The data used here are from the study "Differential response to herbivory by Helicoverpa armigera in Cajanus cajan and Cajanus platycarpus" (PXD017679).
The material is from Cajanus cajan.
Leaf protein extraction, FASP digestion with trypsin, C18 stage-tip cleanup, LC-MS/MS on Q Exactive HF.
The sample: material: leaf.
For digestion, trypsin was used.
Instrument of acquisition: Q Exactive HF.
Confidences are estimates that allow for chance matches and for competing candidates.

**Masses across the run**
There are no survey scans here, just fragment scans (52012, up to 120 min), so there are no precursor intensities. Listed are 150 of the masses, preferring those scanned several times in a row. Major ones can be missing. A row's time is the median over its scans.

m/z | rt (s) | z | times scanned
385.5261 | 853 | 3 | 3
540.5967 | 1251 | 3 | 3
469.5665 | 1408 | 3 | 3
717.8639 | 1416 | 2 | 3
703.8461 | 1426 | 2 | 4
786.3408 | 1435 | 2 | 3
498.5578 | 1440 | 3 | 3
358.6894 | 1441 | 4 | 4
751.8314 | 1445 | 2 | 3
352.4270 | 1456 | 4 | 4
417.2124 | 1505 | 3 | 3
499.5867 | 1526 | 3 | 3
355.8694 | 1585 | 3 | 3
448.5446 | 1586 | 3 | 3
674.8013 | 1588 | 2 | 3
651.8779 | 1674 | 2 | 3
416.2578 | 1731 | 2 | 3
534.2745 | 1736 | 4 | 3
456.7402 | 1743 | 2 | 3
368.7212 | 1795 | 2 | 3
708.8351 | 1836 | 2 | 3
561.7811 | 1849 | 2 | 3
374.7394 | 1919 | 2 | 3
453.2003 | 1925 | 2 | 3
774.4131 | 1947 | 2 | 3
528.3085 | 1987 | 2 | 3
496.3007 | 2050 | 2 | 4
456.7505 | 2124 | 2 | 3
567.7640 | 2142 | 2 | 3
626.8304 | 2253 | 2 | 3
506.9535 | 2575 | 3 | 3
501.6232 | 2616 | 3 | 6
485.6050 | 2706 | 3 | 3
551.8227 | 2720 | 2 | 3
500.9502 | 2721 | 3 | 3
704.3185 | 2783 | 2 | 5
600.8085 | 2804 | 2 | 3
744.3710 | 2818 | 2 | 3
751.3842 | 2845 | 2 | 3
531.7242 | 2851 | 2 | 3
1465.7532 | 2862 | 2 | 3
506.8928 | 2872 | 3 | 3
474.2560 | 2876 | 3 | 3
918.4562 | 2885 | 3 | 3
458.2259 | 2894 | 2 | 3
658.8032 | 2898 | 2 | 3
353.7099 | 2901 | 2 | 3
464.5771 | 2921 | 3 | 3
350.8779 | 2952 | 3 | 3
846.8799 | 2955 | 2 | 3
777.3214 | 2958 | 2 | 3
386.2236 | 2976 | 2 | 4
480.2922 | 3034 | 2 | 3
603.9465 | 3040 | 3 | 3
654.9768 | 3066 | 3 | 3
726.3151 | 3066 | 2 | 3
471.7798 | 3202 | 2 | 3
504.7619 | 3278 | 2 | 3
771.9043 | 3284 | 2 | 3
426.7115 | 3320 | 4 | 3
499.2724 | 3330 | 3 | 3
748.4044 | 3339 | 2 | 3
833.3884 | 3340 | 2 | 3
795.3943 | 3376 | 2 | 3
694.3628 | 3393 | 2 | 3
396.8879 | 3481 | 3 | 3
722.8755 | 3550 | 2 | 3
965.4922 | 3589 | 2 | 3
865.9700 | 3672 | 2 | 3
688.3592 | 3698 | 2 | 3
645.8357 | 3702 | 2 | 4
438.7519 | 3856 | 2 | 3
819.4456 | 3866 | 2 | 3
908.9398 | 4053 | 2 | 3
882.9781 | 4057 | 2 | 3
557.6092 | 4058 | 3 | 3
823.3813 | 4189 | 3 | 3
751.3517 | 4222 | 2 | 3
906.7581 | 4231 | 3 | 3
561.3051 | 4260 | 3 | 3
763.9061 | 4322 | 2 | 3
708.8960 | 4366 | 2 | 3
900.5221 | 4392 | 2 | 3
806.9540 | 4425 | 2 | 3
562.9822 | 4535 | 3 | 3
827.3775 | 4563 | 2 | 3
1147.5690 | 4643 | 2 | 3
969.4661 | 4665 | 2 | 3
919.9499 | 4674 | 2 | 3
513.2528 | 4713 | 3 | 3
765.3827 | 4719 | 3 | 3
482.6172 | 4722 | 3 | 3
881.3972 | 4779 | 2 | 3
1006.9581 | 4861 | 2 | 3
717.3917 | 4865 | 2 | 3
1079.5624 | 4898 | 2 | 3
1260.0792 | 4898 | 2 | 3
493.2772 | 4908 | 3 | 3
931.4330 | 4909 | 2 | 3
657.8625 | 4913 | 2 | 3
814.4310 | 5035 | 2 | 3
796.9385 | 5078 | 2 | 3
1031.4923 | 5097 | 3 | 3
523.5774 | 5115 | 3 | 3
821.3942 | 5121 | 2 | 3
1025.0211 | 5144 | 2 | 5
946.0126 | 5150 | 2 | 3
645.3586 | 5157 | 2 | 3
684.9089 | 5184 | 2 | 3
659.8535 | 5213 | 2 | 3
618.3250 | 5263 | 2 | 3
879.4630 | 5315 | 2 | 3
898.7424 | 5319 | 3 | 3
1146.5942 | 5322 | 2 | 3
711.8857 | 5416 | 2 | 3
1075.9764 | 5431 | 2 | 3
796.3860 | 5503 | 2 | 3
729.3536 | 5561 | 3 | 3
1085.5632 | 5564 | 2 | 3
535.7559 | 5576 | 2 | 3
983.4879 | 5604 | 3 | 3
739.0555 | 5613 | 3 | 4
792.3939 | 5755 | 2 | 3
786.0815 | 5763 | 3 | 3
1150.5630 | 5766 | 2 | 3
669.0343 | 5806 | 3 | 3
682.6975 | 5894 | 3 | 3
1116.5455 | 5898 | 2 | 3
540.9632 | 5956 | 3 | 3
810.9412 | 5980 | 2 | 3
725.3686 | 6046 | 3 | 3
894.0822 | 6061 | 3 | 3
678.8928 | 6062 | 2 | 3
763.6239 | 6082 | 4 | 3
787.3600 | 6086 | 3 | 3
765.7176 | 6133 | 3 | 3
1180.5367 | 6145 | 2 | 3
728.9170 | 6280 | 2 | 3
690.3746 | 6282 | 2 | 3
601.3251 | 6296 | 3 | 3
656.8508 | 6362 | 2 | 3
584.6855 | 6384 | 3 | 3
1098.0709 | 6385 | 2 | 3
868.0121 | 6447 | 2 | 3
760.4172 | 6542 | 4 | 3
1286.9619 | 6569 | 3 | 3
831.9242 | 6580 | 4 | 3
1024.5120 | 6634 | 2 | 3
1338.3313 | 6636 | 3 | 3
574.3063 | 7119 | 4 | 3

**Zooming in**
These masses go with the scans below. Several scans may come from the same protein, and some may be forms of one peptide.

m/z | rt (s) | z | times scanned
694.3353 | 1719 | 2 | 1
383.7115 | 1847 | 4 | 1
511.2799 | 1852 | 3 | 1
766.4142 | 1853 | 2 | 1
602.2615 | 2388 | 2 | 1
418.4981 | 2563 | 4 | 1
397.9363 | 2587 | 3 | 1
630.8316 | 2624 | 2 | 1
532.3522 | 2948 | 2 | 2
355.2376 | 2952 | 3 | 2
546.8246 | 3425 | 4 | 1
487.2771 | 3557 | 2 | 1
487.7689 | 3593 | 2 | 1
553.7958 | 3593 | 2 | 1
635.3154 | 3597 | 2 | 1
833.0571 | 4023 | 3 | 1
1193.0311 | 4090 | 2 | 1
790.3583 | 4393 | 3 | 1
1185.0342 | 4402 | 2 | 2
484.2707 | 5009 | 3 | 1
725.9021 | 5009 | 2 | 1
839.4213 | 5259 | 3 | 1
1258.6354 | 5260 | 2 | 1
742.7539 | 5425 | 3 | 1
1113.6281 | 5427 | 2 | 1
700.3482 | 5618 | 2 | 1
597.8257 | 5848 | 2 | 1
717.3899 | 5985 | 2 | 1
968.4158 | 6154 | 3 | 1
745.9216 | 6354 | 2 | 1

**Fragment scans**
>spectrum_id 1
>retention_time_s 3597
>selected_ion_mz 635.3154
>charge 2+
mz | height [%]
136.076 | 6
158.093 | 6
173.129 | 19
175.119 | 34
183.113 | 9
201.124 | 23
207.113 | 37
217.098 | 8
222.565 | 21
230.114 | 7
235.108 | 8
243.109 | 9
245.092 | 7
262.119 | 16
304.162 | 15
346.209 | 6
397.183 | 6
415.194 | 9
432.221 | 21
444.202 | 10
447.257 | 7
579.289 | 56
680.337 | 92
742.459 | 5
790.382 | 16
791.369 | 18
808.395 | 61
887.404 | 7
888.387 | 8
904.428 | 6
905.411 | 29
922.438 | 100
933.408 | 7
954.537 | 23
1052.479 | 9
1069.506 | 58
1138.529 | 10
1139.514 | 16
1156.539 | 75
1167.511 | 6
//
Hits: {"ISFNQTFQER": "confident, 99%"}
Peak labels: [(175.12, "y1"), (304.16, "y2"), (432.22, "y3"), (579.29, "y4"), (680.34, "y5"), (808.40, "y6"), (922.44, "y7"), (1069.51, "y8"), (1156.54, "y9"), (201.12, "b2"), (158.09, "y1-NH3"), (415.19, "y3-NH3"), (790.38, "y6-H2O"), (791.37, "y6-NH3"), (904.43, "y7-H2O"), (905.41, "y7-NH3"), (1052.48, "y8-NH3"), (1138.53, "y9-H2O"), (1139.51, "y9-NH3"), (183.11, "b2-H2O"), (173.13, "a2"), (207.11, "internal SF-CO"), (217.10, "internal SF-H2O"), (230.11, "internal QT"), (235.11, "internal SF"), (243.11, "internal NQ"), (262.12, "internal FN")]

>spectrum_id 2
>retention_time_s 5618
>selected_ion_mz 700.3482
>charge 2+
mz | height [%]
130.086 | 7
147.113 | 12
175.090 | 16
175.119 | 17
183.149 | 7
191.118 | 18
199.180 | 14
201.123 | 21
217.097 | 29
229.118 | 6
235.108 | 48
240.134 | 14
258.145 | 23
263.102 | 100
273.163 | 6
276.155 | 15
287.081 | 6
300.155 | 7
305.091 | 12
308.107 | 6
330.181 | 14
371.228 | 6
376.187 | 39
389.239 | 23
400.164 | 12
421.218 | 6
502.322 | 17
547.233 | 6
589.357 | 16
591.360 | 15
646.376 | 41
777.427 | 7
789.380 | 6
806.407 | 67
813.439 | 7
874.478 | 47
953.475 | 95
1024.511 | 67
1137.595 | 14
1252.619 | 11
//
Hits: {"FDLAFC[+57.0215]GSLLEK": "confident, 99%"}
Peak labels: [(147.11, "y1"), (276.16, "y2"), (389.24, "y3"), (502.32, "y4"), (589.36, "y5"), (646.38, "y6"), (806.41, "y7"), (953.48, "y8"), (1024.51, "y9"), (1137.60, "y10"), (1252.62, "y11"), (263.10, "b2"), (376.19, "b3"), (130.09, "y1-NH3"), (258.15, "y2-H2O"), (371.23, "y3-H2O"), (789.38, "y7-NH3"), (235.11, "a2"), (201.12, "internal SL"), (229.12, "internal DL"), (287.08, "internal C[+57.0215]GS-H2O"), (300.16, "internal DLA"), (305.09, "internal C[+57.0215]GS"), (308.11, "internal FC[+57.0215]")]

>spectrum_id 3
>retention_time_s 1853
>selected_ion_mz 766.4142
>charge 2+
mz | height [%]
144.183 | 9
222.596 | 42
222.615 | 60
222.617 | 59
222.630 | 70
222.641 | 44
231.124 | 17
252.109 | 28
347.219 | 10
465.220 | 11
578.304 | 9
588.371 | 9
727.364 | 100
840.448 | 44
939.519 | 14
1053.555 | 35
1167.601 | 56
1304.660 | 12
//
Hits: {"VKHNNVIPNGHFR": "confident, 99%"}
Peak labels: [(727.36, "y6"), (840.45, "y7"), (939.52, "y8"), (1053.56, "y9"), (1167.60, "y10"), (1304.66, "y11"), (347.22, "b3-H2O"), (252.11, "internal HN"), (465.22, "internal HNNV")]

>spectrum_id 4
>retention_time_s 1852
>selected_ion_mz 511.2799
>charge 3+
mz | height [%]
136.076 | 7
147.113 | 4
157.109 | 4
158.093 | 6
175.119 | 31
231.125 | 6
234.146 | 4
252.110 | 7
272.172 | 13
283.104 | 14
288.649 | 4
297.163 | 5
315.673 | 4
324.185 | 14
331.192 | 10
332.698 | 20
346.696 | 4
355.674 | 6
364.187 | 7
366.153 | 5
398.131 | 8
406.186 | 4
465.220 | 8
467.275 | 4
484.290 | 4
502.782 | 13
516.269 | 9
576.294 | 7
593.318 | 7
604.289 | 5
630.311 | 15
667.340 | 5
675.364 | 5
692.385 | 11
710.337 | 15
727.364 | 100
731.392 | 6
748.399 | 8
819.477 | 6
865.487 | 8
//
Hits: {"VKHNNVIPNGHFR": "confident, 99%"}
Peak labels: [(175.12, "y1"), (516.27, "y4"), (630.31, "y5"), (727.36, "y6"), (364.19, "y6 2+"), (593.32, "b5"), (297.16, "b5 2+"), (692.39, "b6"), (346.70, "b6 2+"), (157.11, "y1-H2O"), (158.09, "y1-NH3"), (710.34, "y6-NH3"), (355.67, "y6-NH3 2+"), (576.29, "b5-NH3"), (288.65, "b5-NH3 2+"), (675.36, "b6-NH3"), (252.11, "internal HN"), (366.15, "internal HNN"), (406.19, "internal PNGH"), (465.22, "internal HNNV")]

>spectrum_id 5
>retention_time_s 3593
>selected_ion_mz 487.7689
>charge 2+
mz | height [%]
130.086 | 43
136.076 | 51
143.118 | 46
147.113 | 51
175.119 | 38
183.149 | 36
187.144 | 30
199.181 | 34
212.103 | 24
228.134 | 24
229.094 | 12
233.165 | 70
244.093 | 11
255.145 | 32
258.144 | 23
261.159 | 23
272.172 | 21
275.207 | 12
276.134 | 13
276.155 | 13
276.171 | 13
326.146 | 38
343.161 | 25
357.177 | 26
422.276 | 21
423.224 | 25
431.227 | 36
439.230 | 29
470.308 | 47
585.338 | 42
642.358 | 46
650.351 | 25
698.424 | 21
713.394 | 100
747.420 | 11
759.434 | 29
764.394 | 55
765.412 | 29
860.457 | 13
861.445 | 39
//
Hits: {"LPNNIFEK": "confident, 98%"}
Peak labels: [(147.11, "y1"), (276.16, "y2"), (423.22, "y3"), (650.35, "y5"), (764.39, "y6"), (861.45, "y7"), (431.23, "y7 2+"), (439.23, "b4"), (130.09, "y1-NH3"), (258.14, "y2-H2O"), (183.15, "a2"), (326.15, "internal PNN")]
Looks chimeric with: IFAGDVVPR (2+, m/z 487.28): y1 175.12, b2 261.16, y2 272.17, y4 470.31, y5 585.34, y6 642.36, y7 713.39, y8 860.46

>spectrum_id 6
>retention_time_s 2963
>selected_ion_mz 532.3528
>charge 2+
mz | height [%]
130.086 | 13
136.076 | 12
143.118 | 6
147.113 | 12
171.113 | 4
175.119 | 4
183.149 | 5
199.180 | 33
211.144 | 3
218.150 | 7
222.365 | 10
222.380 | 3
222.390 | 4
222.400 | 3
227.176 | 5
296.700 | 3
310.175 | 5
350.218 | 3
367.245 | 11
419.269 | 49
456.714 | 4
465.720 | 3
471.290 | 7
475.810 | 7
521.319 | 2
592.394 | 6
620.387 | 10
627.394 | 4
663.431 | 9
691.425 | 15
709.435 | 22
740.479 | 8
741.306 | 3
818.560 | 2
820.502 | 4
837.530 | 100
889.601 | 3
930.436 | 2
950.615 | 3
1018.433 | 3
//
Hits: {"LLPLRPGVAK": "confident, 99%"}
Peak labels: [(147.11, "y1"), (218.15, "y2"), (471.29, "y5"), (627.39, "y6"), (740.48, "y7"), (837.53, "y8"), (419.27, "y8 2+"), (950.62, "y9"), (475.81, "y9 2+"), (227.18, "b2"), (130.09, "y1-NH3"), (820.50, "y8-NH3"), (199.18, "a2"), (143.12, "internal VA-CO"), (171.11, "internal VA"), (183.15, "internal LP-CO"), (211.14, "internal LP"), (367.25, "internal PLR"), (521.32, "internal PLRPG"), (620.39, "internal PLRPGV")]

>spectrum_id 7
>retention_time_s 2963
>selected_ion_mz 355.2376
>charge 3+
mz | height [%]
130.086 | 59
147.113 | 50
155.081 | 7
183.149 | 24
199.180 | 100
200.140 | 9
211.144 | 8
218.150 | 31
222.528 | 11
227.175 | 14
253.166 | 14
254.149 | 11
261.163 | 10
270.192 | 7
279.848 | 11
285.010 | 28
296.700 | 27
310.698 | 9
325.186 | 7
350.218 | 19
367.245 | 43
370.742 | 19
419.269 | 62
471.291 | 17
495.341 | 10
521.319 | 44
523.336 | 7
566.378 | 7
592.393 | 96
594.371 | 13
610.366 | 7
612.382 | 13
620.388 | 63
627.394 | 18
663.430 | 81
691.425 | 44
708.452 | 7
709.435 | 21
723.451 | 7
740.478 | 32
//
The same neutral mass as scan 6, at another charge and at about the same time. Shared peaks include that scan's b2, y1, y2, y5, y6, y7 and y8 2+.
Hits: {"LLPLRPGVAK": "confident, 99%"}
Peak labels: [(147.11, "y1"), (218.15, "y2"), (471.29, "y5"), (627.39, "y6"), (740.48, "y7"), (370.74, "y7 2+"), (419.27, "y8 2+"), (279.85, "y8 3+"), (227.18, "b2"), (130.09, "y1-NH3"), (200.14, "y2-H2O"), (610.37, "y6-NH3"), (723.45, "y7-NH3"), (199.18, "a2"), (254.15, "internal PGV"), (325.19, "internal PGVA"), (367.25, "internal PLR"), (521.32, "internal PLRPG"), (620.39, "internal PLRPGV")]

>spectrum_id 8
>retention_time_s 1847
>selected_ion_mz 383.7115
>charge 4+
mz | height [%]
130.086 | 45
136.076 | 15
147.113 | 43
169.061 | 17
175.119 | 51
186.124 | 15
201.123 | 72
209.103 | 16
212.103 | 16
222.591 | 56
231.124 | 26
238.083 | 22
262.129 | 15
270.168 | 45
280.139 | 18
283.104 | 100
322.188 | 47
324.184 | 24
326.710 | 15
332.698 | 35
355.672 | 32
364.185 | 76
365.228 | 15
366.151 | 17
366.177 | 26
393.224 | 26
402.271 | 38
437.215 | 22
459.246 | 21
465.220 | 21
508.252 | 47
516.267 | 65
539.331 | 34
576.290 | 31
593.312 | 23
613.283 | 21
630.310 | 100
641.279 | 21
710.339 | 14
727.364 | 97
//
Same neutral mass as scan 4, in a different charge state and at about the same time. Recurring here: scan 4's b5, y1, y4, y5, y6 and y6 2+.
Hits: {"VKHNNVIPNGHFR": "confident, 99%"}
Peak labels: [(175.12, "y1"), (322.19, "y2"), (459.25, "y3"), (516.27, "y4"), (630.31, "y5"), (727.36, "y6"), (364.19, "y6 2+"), (365.23, "b3"), (593.31, "b5"), (613.28, "y5-NH3"), (710.34, "y6-NH3"), (355.67, "y6-NH3 2+"), (576.29, "b5-NH3"), (212.10, "internal PN"), (366.15, "internal HNN"), (465.22, "internal HNNV")]

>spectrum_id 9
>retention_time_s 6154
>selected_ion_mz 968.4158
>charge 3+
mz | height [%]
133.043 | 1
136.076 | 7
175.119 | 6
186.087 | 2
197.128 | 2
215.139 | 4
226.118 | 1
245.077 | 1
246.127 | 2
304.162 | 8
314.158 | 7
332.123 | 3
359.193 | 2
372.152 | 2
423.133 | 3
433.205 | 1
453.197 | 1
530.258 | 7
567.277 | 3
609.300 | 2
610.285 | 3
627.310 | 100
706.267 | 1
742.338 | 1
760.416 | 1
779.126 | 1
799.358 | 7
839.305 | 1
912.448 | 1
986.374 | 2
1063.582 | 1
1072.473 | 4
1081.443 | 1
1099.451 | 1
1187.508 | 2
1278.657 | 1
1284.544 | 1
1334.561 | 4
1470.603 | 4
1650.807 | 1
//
Hits: {"SGYTADEDFLNADAVFDC[+57.0215]IGDPPEER": "confident, 99%"}
Peak labels: [(175.12, "y1"), (304.16, "y2"), (433.21, "y3"), (530.26, "y4"), (627.31, "y5"), (314.16, "y5 2+"), (742.34, "y6"), (799.36, "y7"), (912.45, "y8"), (1072.47, "y9"), (1187.51, "y10"), (1334.56, "y11"), (839.31, "b8"), (986.37, "b9"), (1099.45, "b10"), (1284.54, "b12"), (1470.60, "b14"), (609.30, "y5-H2O"), (610.29, "y5-NH3"), (706.27, "b7-H2O"), (1081.44, "b10-H2O"), (186.09, "internal NA"), (245.08, "internal DE"), (372.15, "internal NADA"), (423.13, "internal FDC[+57.0215]"), (453.20, "internal PPEE"), (133.04, "immonium C(cam)"), (136.08, "immonium Y")]

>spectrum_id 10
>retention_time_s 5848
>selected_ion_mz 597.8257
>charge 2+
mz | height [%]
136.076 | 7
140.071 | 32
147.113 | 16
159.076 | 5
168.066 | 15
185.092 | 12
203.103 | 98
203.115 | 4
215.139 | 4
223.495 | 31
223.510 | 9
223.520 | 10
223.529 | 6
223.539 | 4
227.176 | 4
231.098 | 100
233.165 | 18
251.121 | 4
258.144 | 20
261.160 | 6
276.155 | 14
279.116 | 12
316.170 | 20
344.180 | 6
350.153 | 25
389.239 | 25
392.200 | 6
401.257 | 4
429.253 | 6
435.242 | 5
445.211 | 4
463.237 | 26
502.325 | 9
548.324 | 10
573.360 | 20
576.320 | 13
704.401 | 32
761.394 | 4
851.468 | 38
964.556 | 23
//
Hits: {"TELFMALIEK": "confident, 99%"}
Peak labels: [(147.11, "y1"), (276.16, "y2"), (389.24, "y3"), (502.33, "y4"), (573.36, "y5"), (704.40, "y6"), (851.47, "y7"), (964.56, "y8"), (231.10, "b2"), (344.18, "b3"), (258.14, "y2-H2O"), (203.10, "a2"), (227.18, "internal LI"), (233.17, "internal LF-CO"), (251.12, "internal FM-CO"), (261.16, "internal LF"), (279.12, "internal FM"), (316.17, "internal MAL"), (350.15, "internal FMA"), (392.20, "internal LFM"), (429.25, "internal MALI"), (463.24, "internal LFMA")]

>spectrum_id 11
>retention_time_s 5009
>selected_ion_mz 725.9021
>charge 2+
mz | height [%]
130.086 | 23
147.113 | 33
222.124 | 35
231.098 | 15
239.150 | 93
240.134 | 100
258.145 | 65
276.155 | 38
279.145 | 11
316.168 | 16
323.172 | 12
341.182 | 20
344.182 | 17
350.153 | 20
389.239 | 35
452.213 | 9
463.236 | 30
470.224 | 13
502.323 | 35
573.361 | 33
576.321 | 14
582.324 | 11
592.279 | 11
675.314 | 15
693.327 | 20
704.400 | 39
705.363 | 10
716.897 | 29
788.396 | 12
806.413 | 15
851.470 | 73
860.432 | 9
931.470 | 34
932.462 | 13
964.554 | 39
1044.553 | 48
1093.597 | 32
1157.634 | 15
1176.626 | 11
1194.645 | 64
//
Relative to scan 10, this peptide measures about 256.15 Da heavier. Shared peaks include that scan's y1, y2, y3, y4, y5, y6, y7 and y8.
Hits: {"QKTELFMALIEK": "confident, 99%"}
Peak labels: [(147.11, "y1"), (276.16, "y2"), (389.24, "y3"), (502.32, "y4"), (573.36, "y5"), (704.40, "y6"), (851.47, "y7"), (964.55, "y8"), (1093.60, "y9"), (1194.65, "y10"), (130.09, "y1-NH3"), (258.15, "y2-H2O"), (1176.63, "y10-H2O"), (239.15, "b2-H2O"), (240.13, "b2-NH3"), (341.18, "b3-NH3"), (470.22, "b4-NH3"), (582.32, "b5-H2O"), (860.43, "b7-H2O"), (931.47, "b8-H2O"), (932.46, "b8-NH3"), (1044.55, "b9-H2O"), (1157.63, "b10-H2O"), (716.90, "precursor-H2O 2+"), (231.10, "internal TE"), (316.17, "internal MAL"), (344.18, "internal TEL"), (350.15, "internal FMA"), (463.24, "internal LFMA")]

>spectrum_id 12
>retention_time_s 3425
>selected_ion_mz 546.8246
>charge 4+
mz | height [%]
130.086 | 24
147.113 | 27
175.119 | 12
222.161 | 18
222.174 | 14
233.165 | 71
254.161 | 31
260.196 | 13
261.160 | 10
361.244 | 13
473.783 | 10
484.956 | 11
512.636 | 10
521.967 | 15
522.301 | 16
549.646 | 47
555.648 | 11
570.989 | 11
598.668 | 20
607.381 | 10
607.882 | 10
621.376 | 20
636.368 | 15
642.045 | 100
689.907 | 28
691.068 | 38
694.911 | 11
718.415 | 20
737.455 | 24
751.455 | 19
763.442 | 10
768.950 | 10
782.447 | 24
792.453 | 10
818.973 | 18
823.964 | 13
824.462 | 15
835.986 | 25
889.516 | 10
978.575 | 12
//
Hits: {"IFPRPTAGPLRPVVHGQTLK": "fairly confident, 90%"}
Peak labels: [(147.11, "y1"), (260.20, "y2"), (361.24, "y3"), (782.45, "y7"), (978.58, "y9"), (835.99, "y16 2+"), (642.05, "y18 3+"), (691.07, "y19 3+"), (261.16, "b2"), (751.46, "b14 2+"), (130.09, "y1-NH3"), (233.17, "a2"), (254.16, "internal PR")]

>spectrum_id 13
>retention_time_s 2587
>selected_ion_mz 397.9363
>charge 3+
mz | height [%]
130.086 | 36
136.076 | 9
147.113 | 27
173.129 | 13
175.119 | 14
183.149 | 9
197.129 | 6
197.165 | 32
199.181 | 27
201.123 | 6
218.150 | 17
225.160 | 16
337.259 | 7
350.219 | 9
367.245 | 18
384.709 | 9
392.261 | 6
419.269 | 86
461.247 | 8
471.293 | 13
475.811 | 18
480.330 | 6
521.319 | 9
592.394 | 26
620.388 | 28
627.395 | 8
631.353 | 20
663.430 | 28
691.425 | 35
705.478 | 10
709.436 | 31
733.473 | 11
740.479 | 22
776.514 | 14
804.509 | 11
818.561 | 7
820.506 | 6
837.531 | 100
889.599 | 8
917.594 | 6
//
Against scan 6, this peptide measures about 128.10 Da heavier. The peaks in common include scan 6's y1, y2, y5, y6, y7, y8, y8 2+ and y9 2+.
Hits: {"KLLPLRPGVAK": "confident, 99%"}
Peak labels: [(147.11, "y1"), (218.15, "y2"), (471.29, "y5"), (627.40, "y6"), (740.48, "y7"), (837.53, "y8"), (419.27, "y8 2+"), (475.81, "y9 2+"), (818.56, "b7"), (130.09, "y1-NH3"), (201.12, "y2-NH3"), (820.51, "y8-NH3"), (225.16, "b2-NH3"), (337.26, "b3-H2O"), (392.26, "precursor-NH3 3+"), (367.25, "internal PLR"), (480.33, "internal LPLR"), (521.32, "internal PLRPG"), (620.39, "internal PLRPGV")]

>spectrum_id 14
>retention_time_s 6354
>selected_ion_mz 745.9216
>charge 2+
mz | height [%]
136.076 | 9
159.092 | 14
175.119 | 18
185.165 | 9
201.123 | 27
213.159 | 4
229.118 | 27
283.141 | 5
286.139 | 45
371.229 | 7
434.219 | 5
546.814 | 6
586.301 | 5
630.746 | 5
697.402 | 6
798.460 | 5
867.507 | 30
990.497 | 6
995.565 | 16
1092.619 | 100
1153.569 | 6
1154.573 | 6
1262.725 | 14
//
Hits: {"VEGLPQGLYFLVR": "confident, 99%"}
Peak labels: [(175.12, "y1"), (697.40, "y5"), (867.51, "y7"), (995.57, "y8"), (1092.62, "y9"), (546.81, "y9 2+"), (1262.73, "y11"), (229.12, "b2"), (286.14, "b3"), (201.12, "a2"), (185.17, "internal LV-CO"), (213.16, "internal LV"), (283.14, "internal PQG"), (136.08, "immonium Y")]

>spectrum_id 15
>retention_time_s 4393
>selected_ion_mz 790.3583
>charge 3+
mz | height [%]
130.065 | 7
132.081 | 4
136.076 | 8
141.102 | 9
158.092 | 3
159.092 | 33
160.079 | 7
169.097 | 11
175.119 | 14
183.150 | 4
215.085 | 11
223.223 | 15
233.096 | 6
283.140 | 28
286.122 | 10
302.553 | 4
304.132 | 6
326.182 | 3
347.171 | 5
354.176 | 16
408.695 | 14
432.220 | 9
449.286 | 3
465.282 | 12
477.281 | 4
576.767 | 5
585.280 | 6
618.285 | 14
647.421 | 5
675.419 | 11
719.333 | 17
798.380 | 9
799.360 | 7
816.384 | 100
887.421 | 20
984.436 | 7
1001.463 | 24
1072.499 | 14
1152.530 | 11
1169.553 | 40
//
Hits: {"MTAYFNQTGWPANAPTGEQER": "confident, 99%"}
Peak labels: [(175.12, "y1"), (432.22, "y3"), (618.29, "y5"), (719.33, "y6"), (816.38, "y7"), (408.70, "y7 2+"), (887.42, "y8"), (1001.46, "y9"), (1072.50, "y10"), (1169.55, "y11"), (585.28, "y11 2+"), (233.10, "b2"), (304.13, "b3"), (158.09, "y1-NH3"), (798.38, "y7-H2O"), (799.36, "y7-NH3"), (984.44, "y9-NH3"), (1152.53, "y11-NH3"), (576.77, "y11-NH3 2+"), (215.09, "b2-H2O"), (286.12, "b3-H2O"), (141.10, "internal PA-CO"), (169.10, "internal PA"), (283.14, "internal PAN"), (354.18, "internal PANA"), (136.08, "immonium Y"), (159.09, "immonium W")]

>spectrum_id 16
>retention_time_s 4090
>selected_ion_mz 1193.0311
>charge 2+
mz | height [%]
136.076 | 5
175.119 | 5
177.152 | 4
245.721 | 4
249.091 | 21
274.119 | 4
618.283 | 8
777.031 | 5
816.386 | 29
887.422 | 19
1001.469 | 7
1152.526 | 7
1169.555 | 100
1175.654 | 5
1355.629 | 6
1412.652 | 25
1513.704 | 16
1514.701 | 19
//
Compared with scan 15, this peptide measures about 15.99 Da heavier. The peaks in common include that scan's y1, y5, y7, y8, y9 and y11. Shifted by that mass: that scan's b2 to 249.09.
Hits: {"M[+15.9949]TAYFNQTGWPANAPTGEQER": "confident, 99%"}
Peak labels: [(175.12, "y1"), (618.28, "y5"), (816.39, "y7"), (887.42, "y8"), (1001.47, "y9"), (1169.56, "y11"), (1355.63, "y12"), (1412.65, "y13"), (1513.70, "y14"), (249.09, "b2"), (1152.53, "y11-NH3"), (136.08, "immonium Y"), (1514.70, "y14 isotope")]

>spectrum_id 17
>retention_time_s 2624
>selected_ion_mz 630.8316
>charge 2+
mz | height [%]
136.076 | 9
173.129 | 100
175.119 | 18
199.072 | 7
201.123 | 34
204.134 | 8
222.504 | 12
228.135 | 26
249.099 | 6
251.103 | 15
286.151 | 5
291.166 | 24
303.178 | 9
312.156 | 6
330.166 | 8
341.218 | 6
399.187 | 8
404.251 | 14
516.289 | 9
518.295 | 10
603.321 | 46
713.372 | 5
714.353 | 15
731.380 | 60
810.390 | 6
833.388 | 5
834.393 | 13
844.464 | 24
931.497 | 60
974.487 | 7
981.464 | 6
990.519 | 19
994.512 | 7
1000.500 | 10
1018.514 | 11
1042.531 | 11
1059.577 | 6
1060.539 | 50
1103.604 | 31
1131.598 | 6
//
Hits: {"SLESLQSNVQR": "confident, 99%"}
Peak labels: [(175.12, "y1"), (303.18, "y2"), (516.29, "y4"), (603.32, "y5"), (731.38, "y6"), (844.46, "y7"), (931.50, "y8"), (1060.54, "y9"), (201.12, "b2"), (330.17, "b3"), (286.15, "y2-NH3"), (713.37, "y6-H2O"), (714.35, "y6-NH3"), (1042.53, "y9-H2O"), (312.16, "b3-H2O"), (399.19, "b4-H2O"), (173.13, "a2"), (228.14, "internal VQ")]

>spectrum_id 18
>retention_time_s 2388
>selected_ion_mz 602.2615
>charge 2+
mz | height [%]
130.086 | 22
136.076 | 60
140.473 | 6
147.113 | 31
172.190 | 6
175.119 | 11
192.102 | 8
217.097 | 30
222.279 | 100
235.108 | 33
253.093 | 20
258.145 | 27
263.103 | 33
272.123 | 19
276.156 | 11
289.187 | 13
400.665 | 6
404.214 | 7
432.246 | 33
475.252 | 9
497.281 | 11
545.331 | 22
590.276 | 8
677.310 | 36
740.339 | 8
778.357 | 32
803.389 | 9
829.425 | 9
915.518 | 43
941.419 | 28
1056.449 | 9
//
Hits: {"FDYTSDADAAK": "confident, 99%"}
Peak labels: [(147.11, "y1"), (289.19, "y3"), (404.21, "y4"), (475.25, "y5"), (590.28, "y6"), (677.31, "y7"), (778.36, "y8"), (941.42, "y9"), (1056.45, "y10"), (263.10, "b2"), (130.09, "y1-NH3"), (235.11, "a2"), (136.08, "immonium Y")]
Looks chimeric with: C[+57.0215]KDGVVLGVEK (2+, m/z 602.32): y2 276.16, y4 432.25, y5 545.33, b8 829.43, y9 915.52

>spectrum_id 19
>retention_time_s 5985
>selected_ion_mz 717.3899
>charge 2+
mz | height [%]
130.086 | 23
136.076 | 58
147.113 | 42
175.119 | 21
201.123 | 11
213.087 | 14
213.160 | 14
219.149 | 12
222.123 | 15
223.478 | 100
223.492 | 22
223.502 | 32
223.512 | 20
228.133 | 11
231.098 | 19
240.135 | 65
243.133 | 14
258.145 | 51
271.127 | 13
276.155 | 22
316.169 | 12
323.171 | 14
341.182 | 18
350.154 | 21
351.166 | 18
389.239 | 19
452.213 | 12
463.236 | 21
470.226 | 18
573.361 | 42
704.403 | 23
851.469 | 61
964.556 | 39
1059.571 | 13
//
Relative to scan 11, the neutral mass is about 17.02 Da lighter. Shared peaks include scan 11's y1, y2, y3, y5, y6, y7 and y8.
Hits: {"[-17.0265]-QKTELFMALIEK": "confident, 99%"}
Peak labels: [(147.11, "y1"), (276.16, "y2"), (389.24, "y3"), (573.36, "y5"), (704.40, "y6"), (851.47, "y7"), (964.56, "y8"), (240.14, "b2"), (341.18, "b3"), (470.23, "b4"), (130.09, "y1-NH3"), (258.15, "y2-H2O"), (222.12, "b2-H2O"), (323.17, "b3-H2O"), (452.21, "b4-H2O"), (213.09, "internal TE-H2O"), (231.10, "internal TE"), (243.13, "internal EL"), (316.17, "internal MAL"), (350.15, "internal FMA"), (463.24, "internal LFMA")]

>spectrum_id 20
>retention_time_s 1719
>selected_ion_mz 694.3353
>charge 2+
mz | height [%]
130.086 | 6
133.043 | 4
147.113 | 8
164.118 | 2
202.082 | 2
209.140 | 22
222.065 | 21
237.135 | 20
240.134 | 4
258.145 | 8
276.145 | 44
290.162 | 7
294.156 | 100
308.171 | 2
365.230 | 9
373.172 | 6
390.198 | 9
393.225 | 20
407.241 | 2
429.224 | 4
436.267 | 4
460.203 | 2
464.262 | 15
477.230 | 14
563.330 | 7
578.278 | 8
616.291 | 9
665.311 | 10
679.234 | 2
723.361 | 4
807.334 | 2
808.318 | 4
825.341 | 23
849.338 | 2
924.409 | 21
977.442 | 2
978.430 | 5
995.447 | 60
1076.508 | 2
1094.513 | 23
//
Hits: {"GVHVAVC[+57.0215]STSNEK": "confident, 99%"}
Peak labels: [(147.11, "y1"), (390.20, "y3"), (477.23, "y4"), (578.28, "y5"), (665.31, "y6"), (825.34, "y7"), (924.41, "y8"), (995.45, "y9"), (1094.51, "y10"), (616.29, "y11 2+"), (294.16, "b3"), (393.23, "b4"), (464.26, "b5"), (563.33, "b6"), (723.36, "b7"), (130.09, "y1-NH3"), (258.15, "y2-H2O"), (373.17, "y3-NH3"), (460.20, "y4-NH3"), (807.33, "y7-H2O"), (808.32, "y7-NH3"), (977.44, "y9-H2O"), (1076.51, "y10-H2O"), (276.15, "b3-H2O"), (365.23, "a4"), (436.27, "a5"), (202.08, "internal SN"), (209.14, "internal VH-CO"), (237.14, "internal VH"), (308.17, "internal HVA"), (407.24, "internal VHVA"), (133.04, "immonium C(cam)")]

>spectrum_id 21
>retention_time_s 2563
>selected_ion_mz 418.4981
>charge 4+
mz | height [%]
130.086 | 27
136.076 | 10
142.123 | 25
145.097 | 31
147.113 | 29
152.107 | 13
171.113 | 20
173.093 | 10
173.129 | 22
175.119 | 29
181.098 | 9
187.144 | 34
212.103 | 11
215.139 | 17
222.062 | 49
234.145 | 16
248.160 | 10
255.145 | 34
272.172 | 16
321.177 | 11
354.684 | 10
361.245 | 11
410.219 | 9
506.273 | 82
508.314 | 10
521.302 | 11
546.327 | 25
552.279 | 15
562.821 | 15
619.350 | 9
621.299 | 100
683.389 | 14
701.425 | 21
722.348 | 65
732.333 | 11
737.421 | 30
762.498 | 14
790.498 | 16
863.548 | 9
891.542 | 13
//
Hits: {"PTAGPLRPVVHGQTLK": "fairly confident, 90%"}
Peak labels: [(147.11, "y1"), (361.25, "y3"), (546.33, "y5"), (683.39, "y6"), (701.43, "y13 2+"), (130.09, "y1-NH3"), (181.10, "b2-H2O"), (171.11, "a2")]

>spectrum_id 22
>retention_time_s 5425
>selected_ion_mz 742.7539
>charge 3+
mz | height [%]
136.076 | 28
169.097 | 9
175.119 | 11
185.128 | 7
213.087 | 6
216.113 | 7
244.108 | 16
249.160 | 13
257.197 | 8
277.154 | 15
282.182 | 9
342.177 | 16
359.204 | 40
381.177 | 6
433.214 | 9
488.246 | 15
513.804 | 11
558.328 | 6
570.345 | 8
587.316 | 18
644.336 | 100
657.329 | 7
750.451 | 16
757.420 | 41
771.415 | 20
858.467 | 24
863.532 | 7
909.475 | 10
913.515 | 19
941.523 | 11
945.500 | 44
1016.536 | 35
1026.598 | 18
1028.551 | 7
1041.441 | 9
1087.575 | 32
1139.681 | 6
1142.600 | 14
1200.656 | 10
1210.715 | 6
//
Hits: {"KKPDPAIYLLAASTLGVEPSR": "confident, 99%"}
Peak labels: [(175.12, "y1"), (359.20, "y3"), (488.25, "y4"), (587.32, "y5"), (644.34, "y6"), (757.42, "y7"), (858.47, "y8"), (945.50, "y9"), (1016.54, "y10"), (1087.58, "y11"), (1200.66, "y12"), (257.20, "b2"), (750.45, "b7"), (913.52, "b8"), (1026.60, "b9"), (513.80, "b9 2+"), (1139.68, "b10"), (570.35, "b10 2+"), (1210.72, "b11"), (342.18, "y3-NH3"), (169.10, "internal PA"), (185.13, "internal AI"), (213.09, "internal PD"), (249.16, "internal IY-CO"), (277.15, "internal IY"), (282.18, "internal PAI"), (381.18, "internal PDPA"), (558.33, "internal PAIYL"), (657.33, "internal PDPAIY"), (136.08, "immonium Y")]

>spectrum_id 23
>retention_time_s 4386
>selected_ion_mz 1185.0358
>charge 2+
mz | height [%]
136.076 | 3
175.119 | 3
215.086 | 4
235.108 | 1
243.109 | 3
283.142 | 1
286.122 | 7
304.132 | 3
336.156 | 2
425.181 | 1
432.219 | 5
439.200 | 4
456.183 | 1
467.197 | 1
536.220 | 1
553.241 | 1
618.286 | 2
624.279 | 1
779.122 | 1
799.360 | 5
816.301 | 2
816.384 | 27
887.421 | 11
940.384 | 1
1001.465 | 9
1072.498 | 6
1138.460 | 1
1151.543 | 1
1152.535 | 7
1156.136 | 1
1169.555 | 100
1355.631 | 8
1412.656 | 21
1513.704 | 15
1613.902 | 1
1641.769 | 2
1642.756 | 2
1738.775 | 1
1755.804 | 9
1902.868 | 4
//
The same neutral mass as scan 15, in a different charge state and at about the same time. The peaks in common include that scan's y1, y3, y5, y7, y8, y9, y10 and y11.
Hits: {"MTAYFNQTGWPANAPTGEQER": "confident, 99%"}
Peak labels: [(175.12, "y1"), (432.22, "y3"), (618.29, "y5"), (816.38, "y7"), (887.42, "y8"), (1001.47, "y9"), (1072.50, "y10"), (1169.56, "y11"), (1355.63, "y12"), (1412.66, "y13"), (1513.70, "y14"), (1641.77, "y15"), (1755.80, "y16"), (1902.87, "y17"), (304.13, "b3"), (467.20, "b4"), (799.36, "y7-NH3"), (1151.54, "y11-H2O"), (1152.54, "y11-NH3"), (1738.78, "y16-NH3"), (215.09, "b2-H2O"), (286.12, "b3-H2O"), (940.38, "b8-NH3"), (439.20, "a4"), (235.11, "internal AY"), (243.11, "internal NQ"), (283.14, "internal PAN"), (336.16, "internal TAY"), (425.18, "internal YFN"), (553.24, "internal YFNQ"), (136.08, "immonium Y")]

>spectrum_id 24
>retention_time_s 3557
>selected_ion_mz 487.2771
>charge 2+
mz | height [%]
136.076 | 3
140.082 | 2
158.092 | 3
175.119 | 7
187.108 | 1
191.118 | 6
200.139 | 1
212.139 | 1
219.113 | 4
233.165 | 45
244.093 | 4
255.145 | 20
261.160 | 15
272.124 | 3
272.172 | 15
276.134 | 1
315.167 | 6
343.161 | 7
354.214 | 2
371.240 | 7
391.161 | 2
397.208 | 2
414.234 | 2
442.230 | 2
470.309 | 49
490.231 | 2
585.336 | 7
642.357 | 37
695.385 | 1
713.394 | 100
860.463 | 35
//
Hits: {"IFAGDVVPR": "confident, 99%"}
Peak labels: [(175.12, "y1"), (272.17, "y2"), (371.24, "y3"), (470.31, "y4"), (585.34, "y5"), (642.36, "y6"), (713.39, "y7"), (860.46, "y8"), (261.16, "b2"), (158.09, "y1-NH3"), (255.15, "y2-NH3"), (354.21, "y3-NH3"), (695.39, "y7-H2O"), (233.17, "a2"), (191.12, "internal FA-CO"), (219.11, "internal FA"), (244.09, "internal AGD"), (272.12, "internal GDV"), (276.13, "internal FAG"), (343.16, "internal AGDV"), (391.16, "internal FAGD")]

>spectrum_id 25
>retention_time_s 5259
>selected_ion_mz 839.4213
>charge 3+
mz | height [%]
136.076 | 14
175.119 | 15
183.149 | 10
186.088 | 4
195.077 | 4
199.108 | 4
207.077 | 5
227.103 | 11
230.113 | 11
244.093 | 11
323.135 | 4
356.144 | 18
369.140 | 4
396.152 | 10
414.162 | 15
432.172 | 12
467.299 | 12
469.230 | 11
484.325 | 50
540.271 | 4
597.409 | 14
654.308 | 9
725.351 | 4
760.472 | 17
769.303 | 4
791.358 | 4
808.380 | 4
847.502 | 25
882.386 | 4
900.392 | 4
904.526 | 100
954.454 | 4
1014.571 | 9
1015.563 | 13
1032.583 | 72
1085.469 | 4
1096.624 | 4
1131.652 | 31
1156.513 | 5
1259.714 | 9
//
Hits: {"AGDSTPEELANATQVQGSYLPIVR": "fairly confident, 90%"}
Peak labels: [(175.12, "y1"), (484.33, "y4"), (597.41, "y5"), (760.47, "y6"), (847.50, "y7"), (904.53, "y8"), (1032.58, "y9"), (1131.65, "y10"), (1259.71, "y11"), (244.09, "b3"), (432.17, "b5"), (900.39, "b9"), (1085.47, "b11"), (1156.51, "b12"), (467.30, "y4-NH3"), (1014.57, "y9-H2O"), (1015.56, "y9-NH3"), (414.16, "b5-H2O"), (769.30, "b8-H2O"), (882.39, "b9-H2O"), (186.09, "internal AN"), (199.11, "internal TP"), (227.10, "internal PE"), (230.11, "internal TQ"), (356.14, "internal PEE"), (469.23, "internal PEEL"), (540.27, "internal PEELA"), (654.31, "internal PEELAN"), (136.08, "immonium Y")]

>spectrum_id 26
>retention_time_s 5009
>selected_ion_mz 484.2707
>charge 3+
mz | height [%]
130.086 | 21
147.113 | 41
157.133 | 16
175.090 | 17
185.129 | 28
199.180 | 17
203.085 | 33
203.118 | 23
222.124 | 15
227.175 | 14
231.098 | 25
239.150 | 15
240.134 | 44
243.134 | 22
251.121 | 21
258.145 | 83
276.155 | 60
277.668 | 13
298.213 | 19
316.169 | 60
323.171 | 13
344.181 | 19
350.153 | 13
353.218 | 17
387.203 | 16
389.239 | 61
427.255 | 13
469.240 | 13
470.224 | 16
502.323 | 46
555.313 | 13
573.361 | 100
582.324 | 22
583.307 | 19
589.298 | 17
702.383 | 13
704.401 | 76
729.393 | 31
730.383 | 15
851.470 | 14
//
The same neutral mass as scan 11, at another charge and at about the same time. The peaks in common include scan 11's y1, y2, y3, y4, y5, y6 and y7.
Hits: {"QKTELFMALIEK": "confident, 99%"}
Peak labels: [(147.11, "y1"), (276.16, "y2"), (389.24, "y3"), (502.32, "y4"), (573.36, "y5"), (704.40, "y6"), (851.47, "y7"), (130.09, "y1-NH3"), (258.15, "y2-H2O"), (239.15, "b2-H2O"), (240.13, "b2-NH3"), (469.24, "b4-H2O"), (470.22, "b4-NH3"), (582.32, "b5-H2O"), (583.31, "b5-NH3"), (729.39, "b6-H2O"), (730.38, "b6-NH3"), (157.13, "internal AL-CO"), (175.09, "internal MA-CO"), (185.13, "internal AL"), (199.18, "internal LI-CO"), (203.09, "internal MA"), (227.18, "internal LI"), (231.10, "internal TE"), (243.13, "internal EL"), (298.21, "internal ALI"), (316.17, "internal MAL"), (344.18, "internal TEL"), (350.15, "internal FMA"), (427.26, "internal ALIE")]

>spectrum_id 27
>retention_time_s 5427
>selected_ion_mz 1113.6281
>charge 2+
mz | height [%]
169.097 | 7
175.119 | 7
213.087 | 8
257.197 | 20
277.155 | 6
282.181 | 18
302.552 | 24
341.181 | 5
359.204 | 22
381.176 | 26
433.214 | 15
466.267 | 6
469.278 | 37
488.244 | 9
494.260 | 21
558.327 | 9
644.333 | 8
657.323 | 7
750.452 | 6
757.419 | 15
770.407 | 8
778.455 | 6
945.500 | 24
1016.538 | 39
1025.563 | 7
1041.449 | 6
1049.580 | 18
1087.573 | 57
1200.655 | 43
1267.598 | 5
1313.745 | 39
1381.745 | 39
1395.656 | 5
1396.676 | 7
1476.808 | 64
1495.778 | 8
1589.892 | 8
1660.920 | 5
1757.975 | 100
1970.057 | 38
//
Same neutral mass as scan 22, in a different charge state and at about the same time. The peaks in common include scan 22's y3, y4, y6, y7, y9, y10, y11 and y12.
Hits: {"KKPDPAIYLLAASTLGVEPSR": "confident, 99%"}
Peak labels: [(175.12, "y1"), (359.20, "y3"), (488.24, "y4"), (644.33, "y6"), (757.42, "y7"), (945.50, "y9"), (1016.54, "y10"), (1087.57, "y11"), (1200.66, "y12"), (1313.75, "y13"), (1476.81, "y14"), (1589.89, "y15"), (1660.92, "y16"), (1757.98, "y17"), (1970.06, "y19"), (1049.58, "y20 2+"), (257.20, "b2"), (469.28, "b4"), (750.45, "b7"), (169.10, "internal PA"), (213.09, "internal PD"), (277.16, "internal IY"), (282.18, "internal PAI"), (341.18, "internal KPD"), (381.18, "internal PDPA"), (494.26, "internal PDPAI"), (558.33, "internal PAIYL"), (657.32, "internal PDPAIY")]

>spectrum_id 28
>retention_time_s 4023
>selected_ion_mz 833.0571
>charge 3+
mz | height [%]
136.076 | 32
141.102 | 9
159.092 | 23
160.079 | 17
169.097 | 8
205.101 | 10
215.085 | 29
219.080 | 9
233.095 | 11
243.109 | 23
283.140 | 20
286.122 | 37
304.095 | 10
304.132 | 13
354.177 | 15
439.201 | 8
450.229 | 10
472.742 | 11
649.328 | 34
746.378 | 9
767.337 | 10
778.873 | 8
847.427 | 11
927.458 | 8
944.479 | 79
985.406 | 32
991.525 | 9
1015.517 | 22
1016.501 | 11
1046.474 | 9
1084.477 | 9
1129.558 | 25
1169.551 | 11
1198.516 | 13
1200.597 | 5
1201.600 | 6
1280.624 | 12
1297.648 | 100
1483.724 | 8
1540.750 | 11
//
Against scan 23, the neutral mass is about 128.09 Da heavier. Recurring here: that scan's b3. Moved by the same mass: that scan's y5 to 746.38 (y6 here), y7 to 944.48 (y8 here), y8 to 1015.52 (y9 here), y9 to 1129.56 (y10 here), y10 to 1200.60 (y11 here).
Hits: {"MTAYFNQTGWPANAPTGEQERK": "confident, 99%"}
Peak labels: [(746.38, "y6"), (847.43, "y7"), (944.48, "y8"), (472.74, "y8 2+"), (1015.52, "y9"), (1129.56, "y10"), (1200.60, "y11"), (1297.65, "y12"), (649.33, "y12 2+"), (1483.72, "y13"), (1540.75, "y14"), (233.10, "b2"), (304.13, "b3"), (927.46, "y8-NH3"), (1280.62, "y12-NH3"), (215.09, "b2-H2O"), (286.12, "b3-H2O"), (205.10, "a2"), (141.10, "internal PA-CO"), (169.10, "internal PA"), (243.11, "internal NQ"), (283.14, "internal PAN"), (354.18, "internal PANA"), (136.08, "immonium Y"), (159.09, "immonium W"), (1201.60, "y11 isotope")]

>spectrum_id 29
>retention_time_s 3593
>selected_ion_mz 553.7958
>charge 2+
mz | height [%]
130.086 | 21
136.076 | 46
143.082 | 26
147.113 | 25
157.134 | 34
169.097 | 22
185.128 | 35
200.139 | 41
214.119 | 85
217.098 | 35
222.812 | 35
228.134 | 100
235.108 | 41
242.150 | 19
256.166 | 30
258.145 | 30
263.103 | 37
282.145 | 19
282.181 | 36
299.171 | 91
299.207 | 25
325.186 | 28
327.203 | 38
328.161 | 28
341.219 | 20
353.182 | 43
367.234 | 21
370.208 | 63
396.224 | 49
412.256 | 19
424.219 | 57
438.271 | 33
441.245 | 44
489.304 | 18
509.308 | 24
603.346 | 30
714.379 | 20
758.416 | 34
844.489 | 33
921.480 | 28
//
Hits: {"FDLQNTLQK": "confident, 99%"}
Peak labels: [(147.11, "y1"), (489.30, "y4"), (603.35, "y5"), (844.49, "y7"), (263.10, "b2"), (130.09, "y1-NH3"), (258.15, "y2-NH3"), (714.38, "y6-NH3"), (235.11, "a2")]

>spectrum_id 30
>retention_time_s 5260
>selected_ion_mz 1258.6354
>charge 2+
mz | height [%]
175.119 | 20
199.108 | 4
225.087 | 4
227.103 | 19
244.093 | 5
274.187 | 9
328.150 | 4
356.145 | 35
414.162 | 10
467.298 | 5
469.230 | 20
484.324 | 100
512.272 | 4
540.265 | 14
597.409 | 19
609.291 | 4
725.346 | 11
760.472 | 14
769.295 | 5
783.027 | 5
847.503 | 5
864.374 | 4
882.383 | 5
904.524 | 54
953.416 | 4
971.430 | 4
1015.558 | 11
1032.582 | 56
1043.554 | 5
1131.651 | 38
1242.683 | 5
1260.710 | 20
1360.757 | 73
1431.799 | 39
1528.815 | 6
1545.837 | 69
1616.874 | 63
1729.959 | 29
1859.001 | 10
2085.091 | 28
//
The same neutral mass as scan 25, in a different charge state and at about the same time. Shared peaks include that scan's y1, y4, y5, y6, y7, y8, y9 and y10.
Hits: {"AGDSTPEELANATQVQGSYLPIVR": "confident, 99%"}
Peak labels: [(175.12, "y1"), (274.19, "y2"), (484.32, "y4"), (597.41, "y5"), (760.47, "y6"), (847.50, "y7"), (904.52, "y8"), (1032.58, "y9"), (1131.65, "y10"), (1360.76, "y12"), (1431.80, "y13"), (1545.84, "y14"), (1616.87, "y15"), (1729.96, "y16"), (1859.00, "y17"), (2085.09, "y19"), (244.09, "b3"), (971.43, "b10"), (467.30, "y4-NH3"), (1015.56, "y9-NH3"), (1242.68, "y11-NH3"), (1528.82, "y14-NH3"), (414.16, "b5-H2O"), (769.30, "b8-H2O"), (882.38, "b9-H2O"), (953.42, "b10-H2O"), (199.11, "internal TP"), (227.10, "internal PE"), (328.15, "internal TPE"), (356.15, "internal PEE"), (469.23, "internal PEEL"), (540.27, "internal PEELA")]

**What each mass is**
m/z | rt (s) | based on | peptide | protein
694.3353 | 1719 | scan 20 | GVHVAVC[+57.0215]STSNEK | Protein cbbY (A0A151RVP1)
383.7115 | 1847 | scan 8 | VKHNNVIPNGHFR | 60S ribosomal protein L13 (A0A151THG5)
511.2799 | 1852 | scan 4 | VKHNNVIPNGHFR | 60S ribosomal protein L13 (A0A151THG5)
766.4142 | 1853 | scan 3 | VKHNNVIPNGHFR | 60S ribosomal protein L13 (A0A151THG5)
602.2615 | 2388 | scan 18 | FDYTSDADAAK | V-type proton ATPase subunit D (A0A151S5C4)
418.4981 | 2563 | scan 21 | PTAGPLRPVVHGQTLK | 60S ribosomal protein L13 (A0A151THG5)
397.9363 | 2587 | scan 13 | KLLPLRPGVAK | Protein cbbY (A0A151RVP1)
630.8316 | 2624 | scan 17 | SLESLQSNVQR | 60S ribosomal protein L13 (A0A151THG5)
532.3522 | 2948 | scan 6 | LLPLRPGVAK | Protein cbbY (A0A151RVP1)
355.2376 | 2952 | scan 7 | LLPLRPGVAK | Protein cbbY (A0A151RVP1)
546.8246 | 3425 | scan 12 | IFPRPTAGPLRPVVHGQTLK | 60S ribosomal protein L13 (A0A151THG5)
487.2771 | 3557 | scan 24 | IFAGDVVPR | Protein cbbY (A0A151RVP1)
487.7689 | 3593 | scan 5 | LPNNIFEK | Protein RETICULATA-RELATED 1, chloroplastic (A0A151T7Z3)
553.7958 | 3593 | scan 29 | FDLQNTLQK | Protein RETICULATA-RELATED 1, chloroplastic (A0A151T7Z3)
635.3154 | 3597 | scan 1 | ISFNQTFQER | Protein cbbY (A0A151RVP1)
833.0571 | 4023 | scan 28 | MTAYFNQTGWPANAPTGEQERK | Protein cbbY (A0A151RVP1)
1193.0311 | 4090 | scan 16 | M[+15.9949]TAYFNQTGWPANAPTGEQER | Protein cbbY (A0A151RVP1)
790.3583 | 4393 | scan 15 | MTAYFNQTGWPANAPTGEQER | Protein cbbY (A0A151RVP1)
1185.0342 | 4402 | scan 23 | MTAYFNQTGWPANAPTGEQER | Protein cbbY (A0A151RVP1)
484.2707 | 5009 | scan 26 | QKTELFMALIEK | Protein cbbY (A0A151RVP1)
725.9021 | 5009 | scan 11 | QKTELFMALIEK | Protein cbbY (A0A151RVP1)
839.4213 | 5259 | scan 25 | AGDSTPEELANATQVQGSYLPIVR | 60S ribosomal protein L13 (A0A151THG5)
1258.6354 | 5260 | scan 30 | AGDSTPEELANATQVQGSYLPIVR | 60S ribosomal protein L13 (A0A151THG5)
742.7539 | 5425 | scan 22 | KKPDPAIYLLAASTLGVEPSR | Protein cbbY (A0A151RVP1)
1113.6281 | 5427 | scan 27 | KKPDPAIYLLAASTLGVEPSR | Protein cbbY (A0A151RVP1)
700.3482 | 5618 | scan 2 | FDLAFC[+57.0215]GSLLEK | Protein cbbY (A0A151RVP1)
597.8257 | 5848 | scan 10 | TELFMALIEK | Protein cbbY (A0A151RVP1)
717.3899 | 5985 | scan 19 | [-17.0265]-QKTELFMALIEK | Protein cbbY (A0A151RVP1)
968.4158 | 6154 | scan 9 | SGYTADEDFLNADAVFDC[+57.0215]IGDPPEER | Protein cbbY (A0A151RVP1)
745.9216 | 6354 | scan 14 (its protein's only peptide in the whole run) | VEGLPQGLYFLVR | Nitroreductase domain-containing protein (A0A151UC94) (rests on one peptide)

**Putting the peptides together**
- Scans 1, 2, 6, 7, 9, 10, 11, 13, 15, 16, 19, 20, 22, 23, 24, 26, 27 and 28: 12 peptides of Protein cbbY (KK1_031775, A0A151RVP1). These scans cover residues 103-112, 136-157, 166-188, 197-209, 229-258 and 284-321 of its 325 residues.
- Scans 3, 4, 8, 12, 17, 21, 25 and 30: 5 peptides of 60S ribosomal protein L13 (KK1_012800, A0A151THG5). These scans cover residues 2-14, 45-64, 105-115 and 135-158 of its 207 residues.
- Scans 5 and 29: 2 peptides of Protein RETICULATA-RELATED 1, chloroplastic (KK1_017723, A0A151T7Z3). These scans cover residues 304-320 of its 517 residues.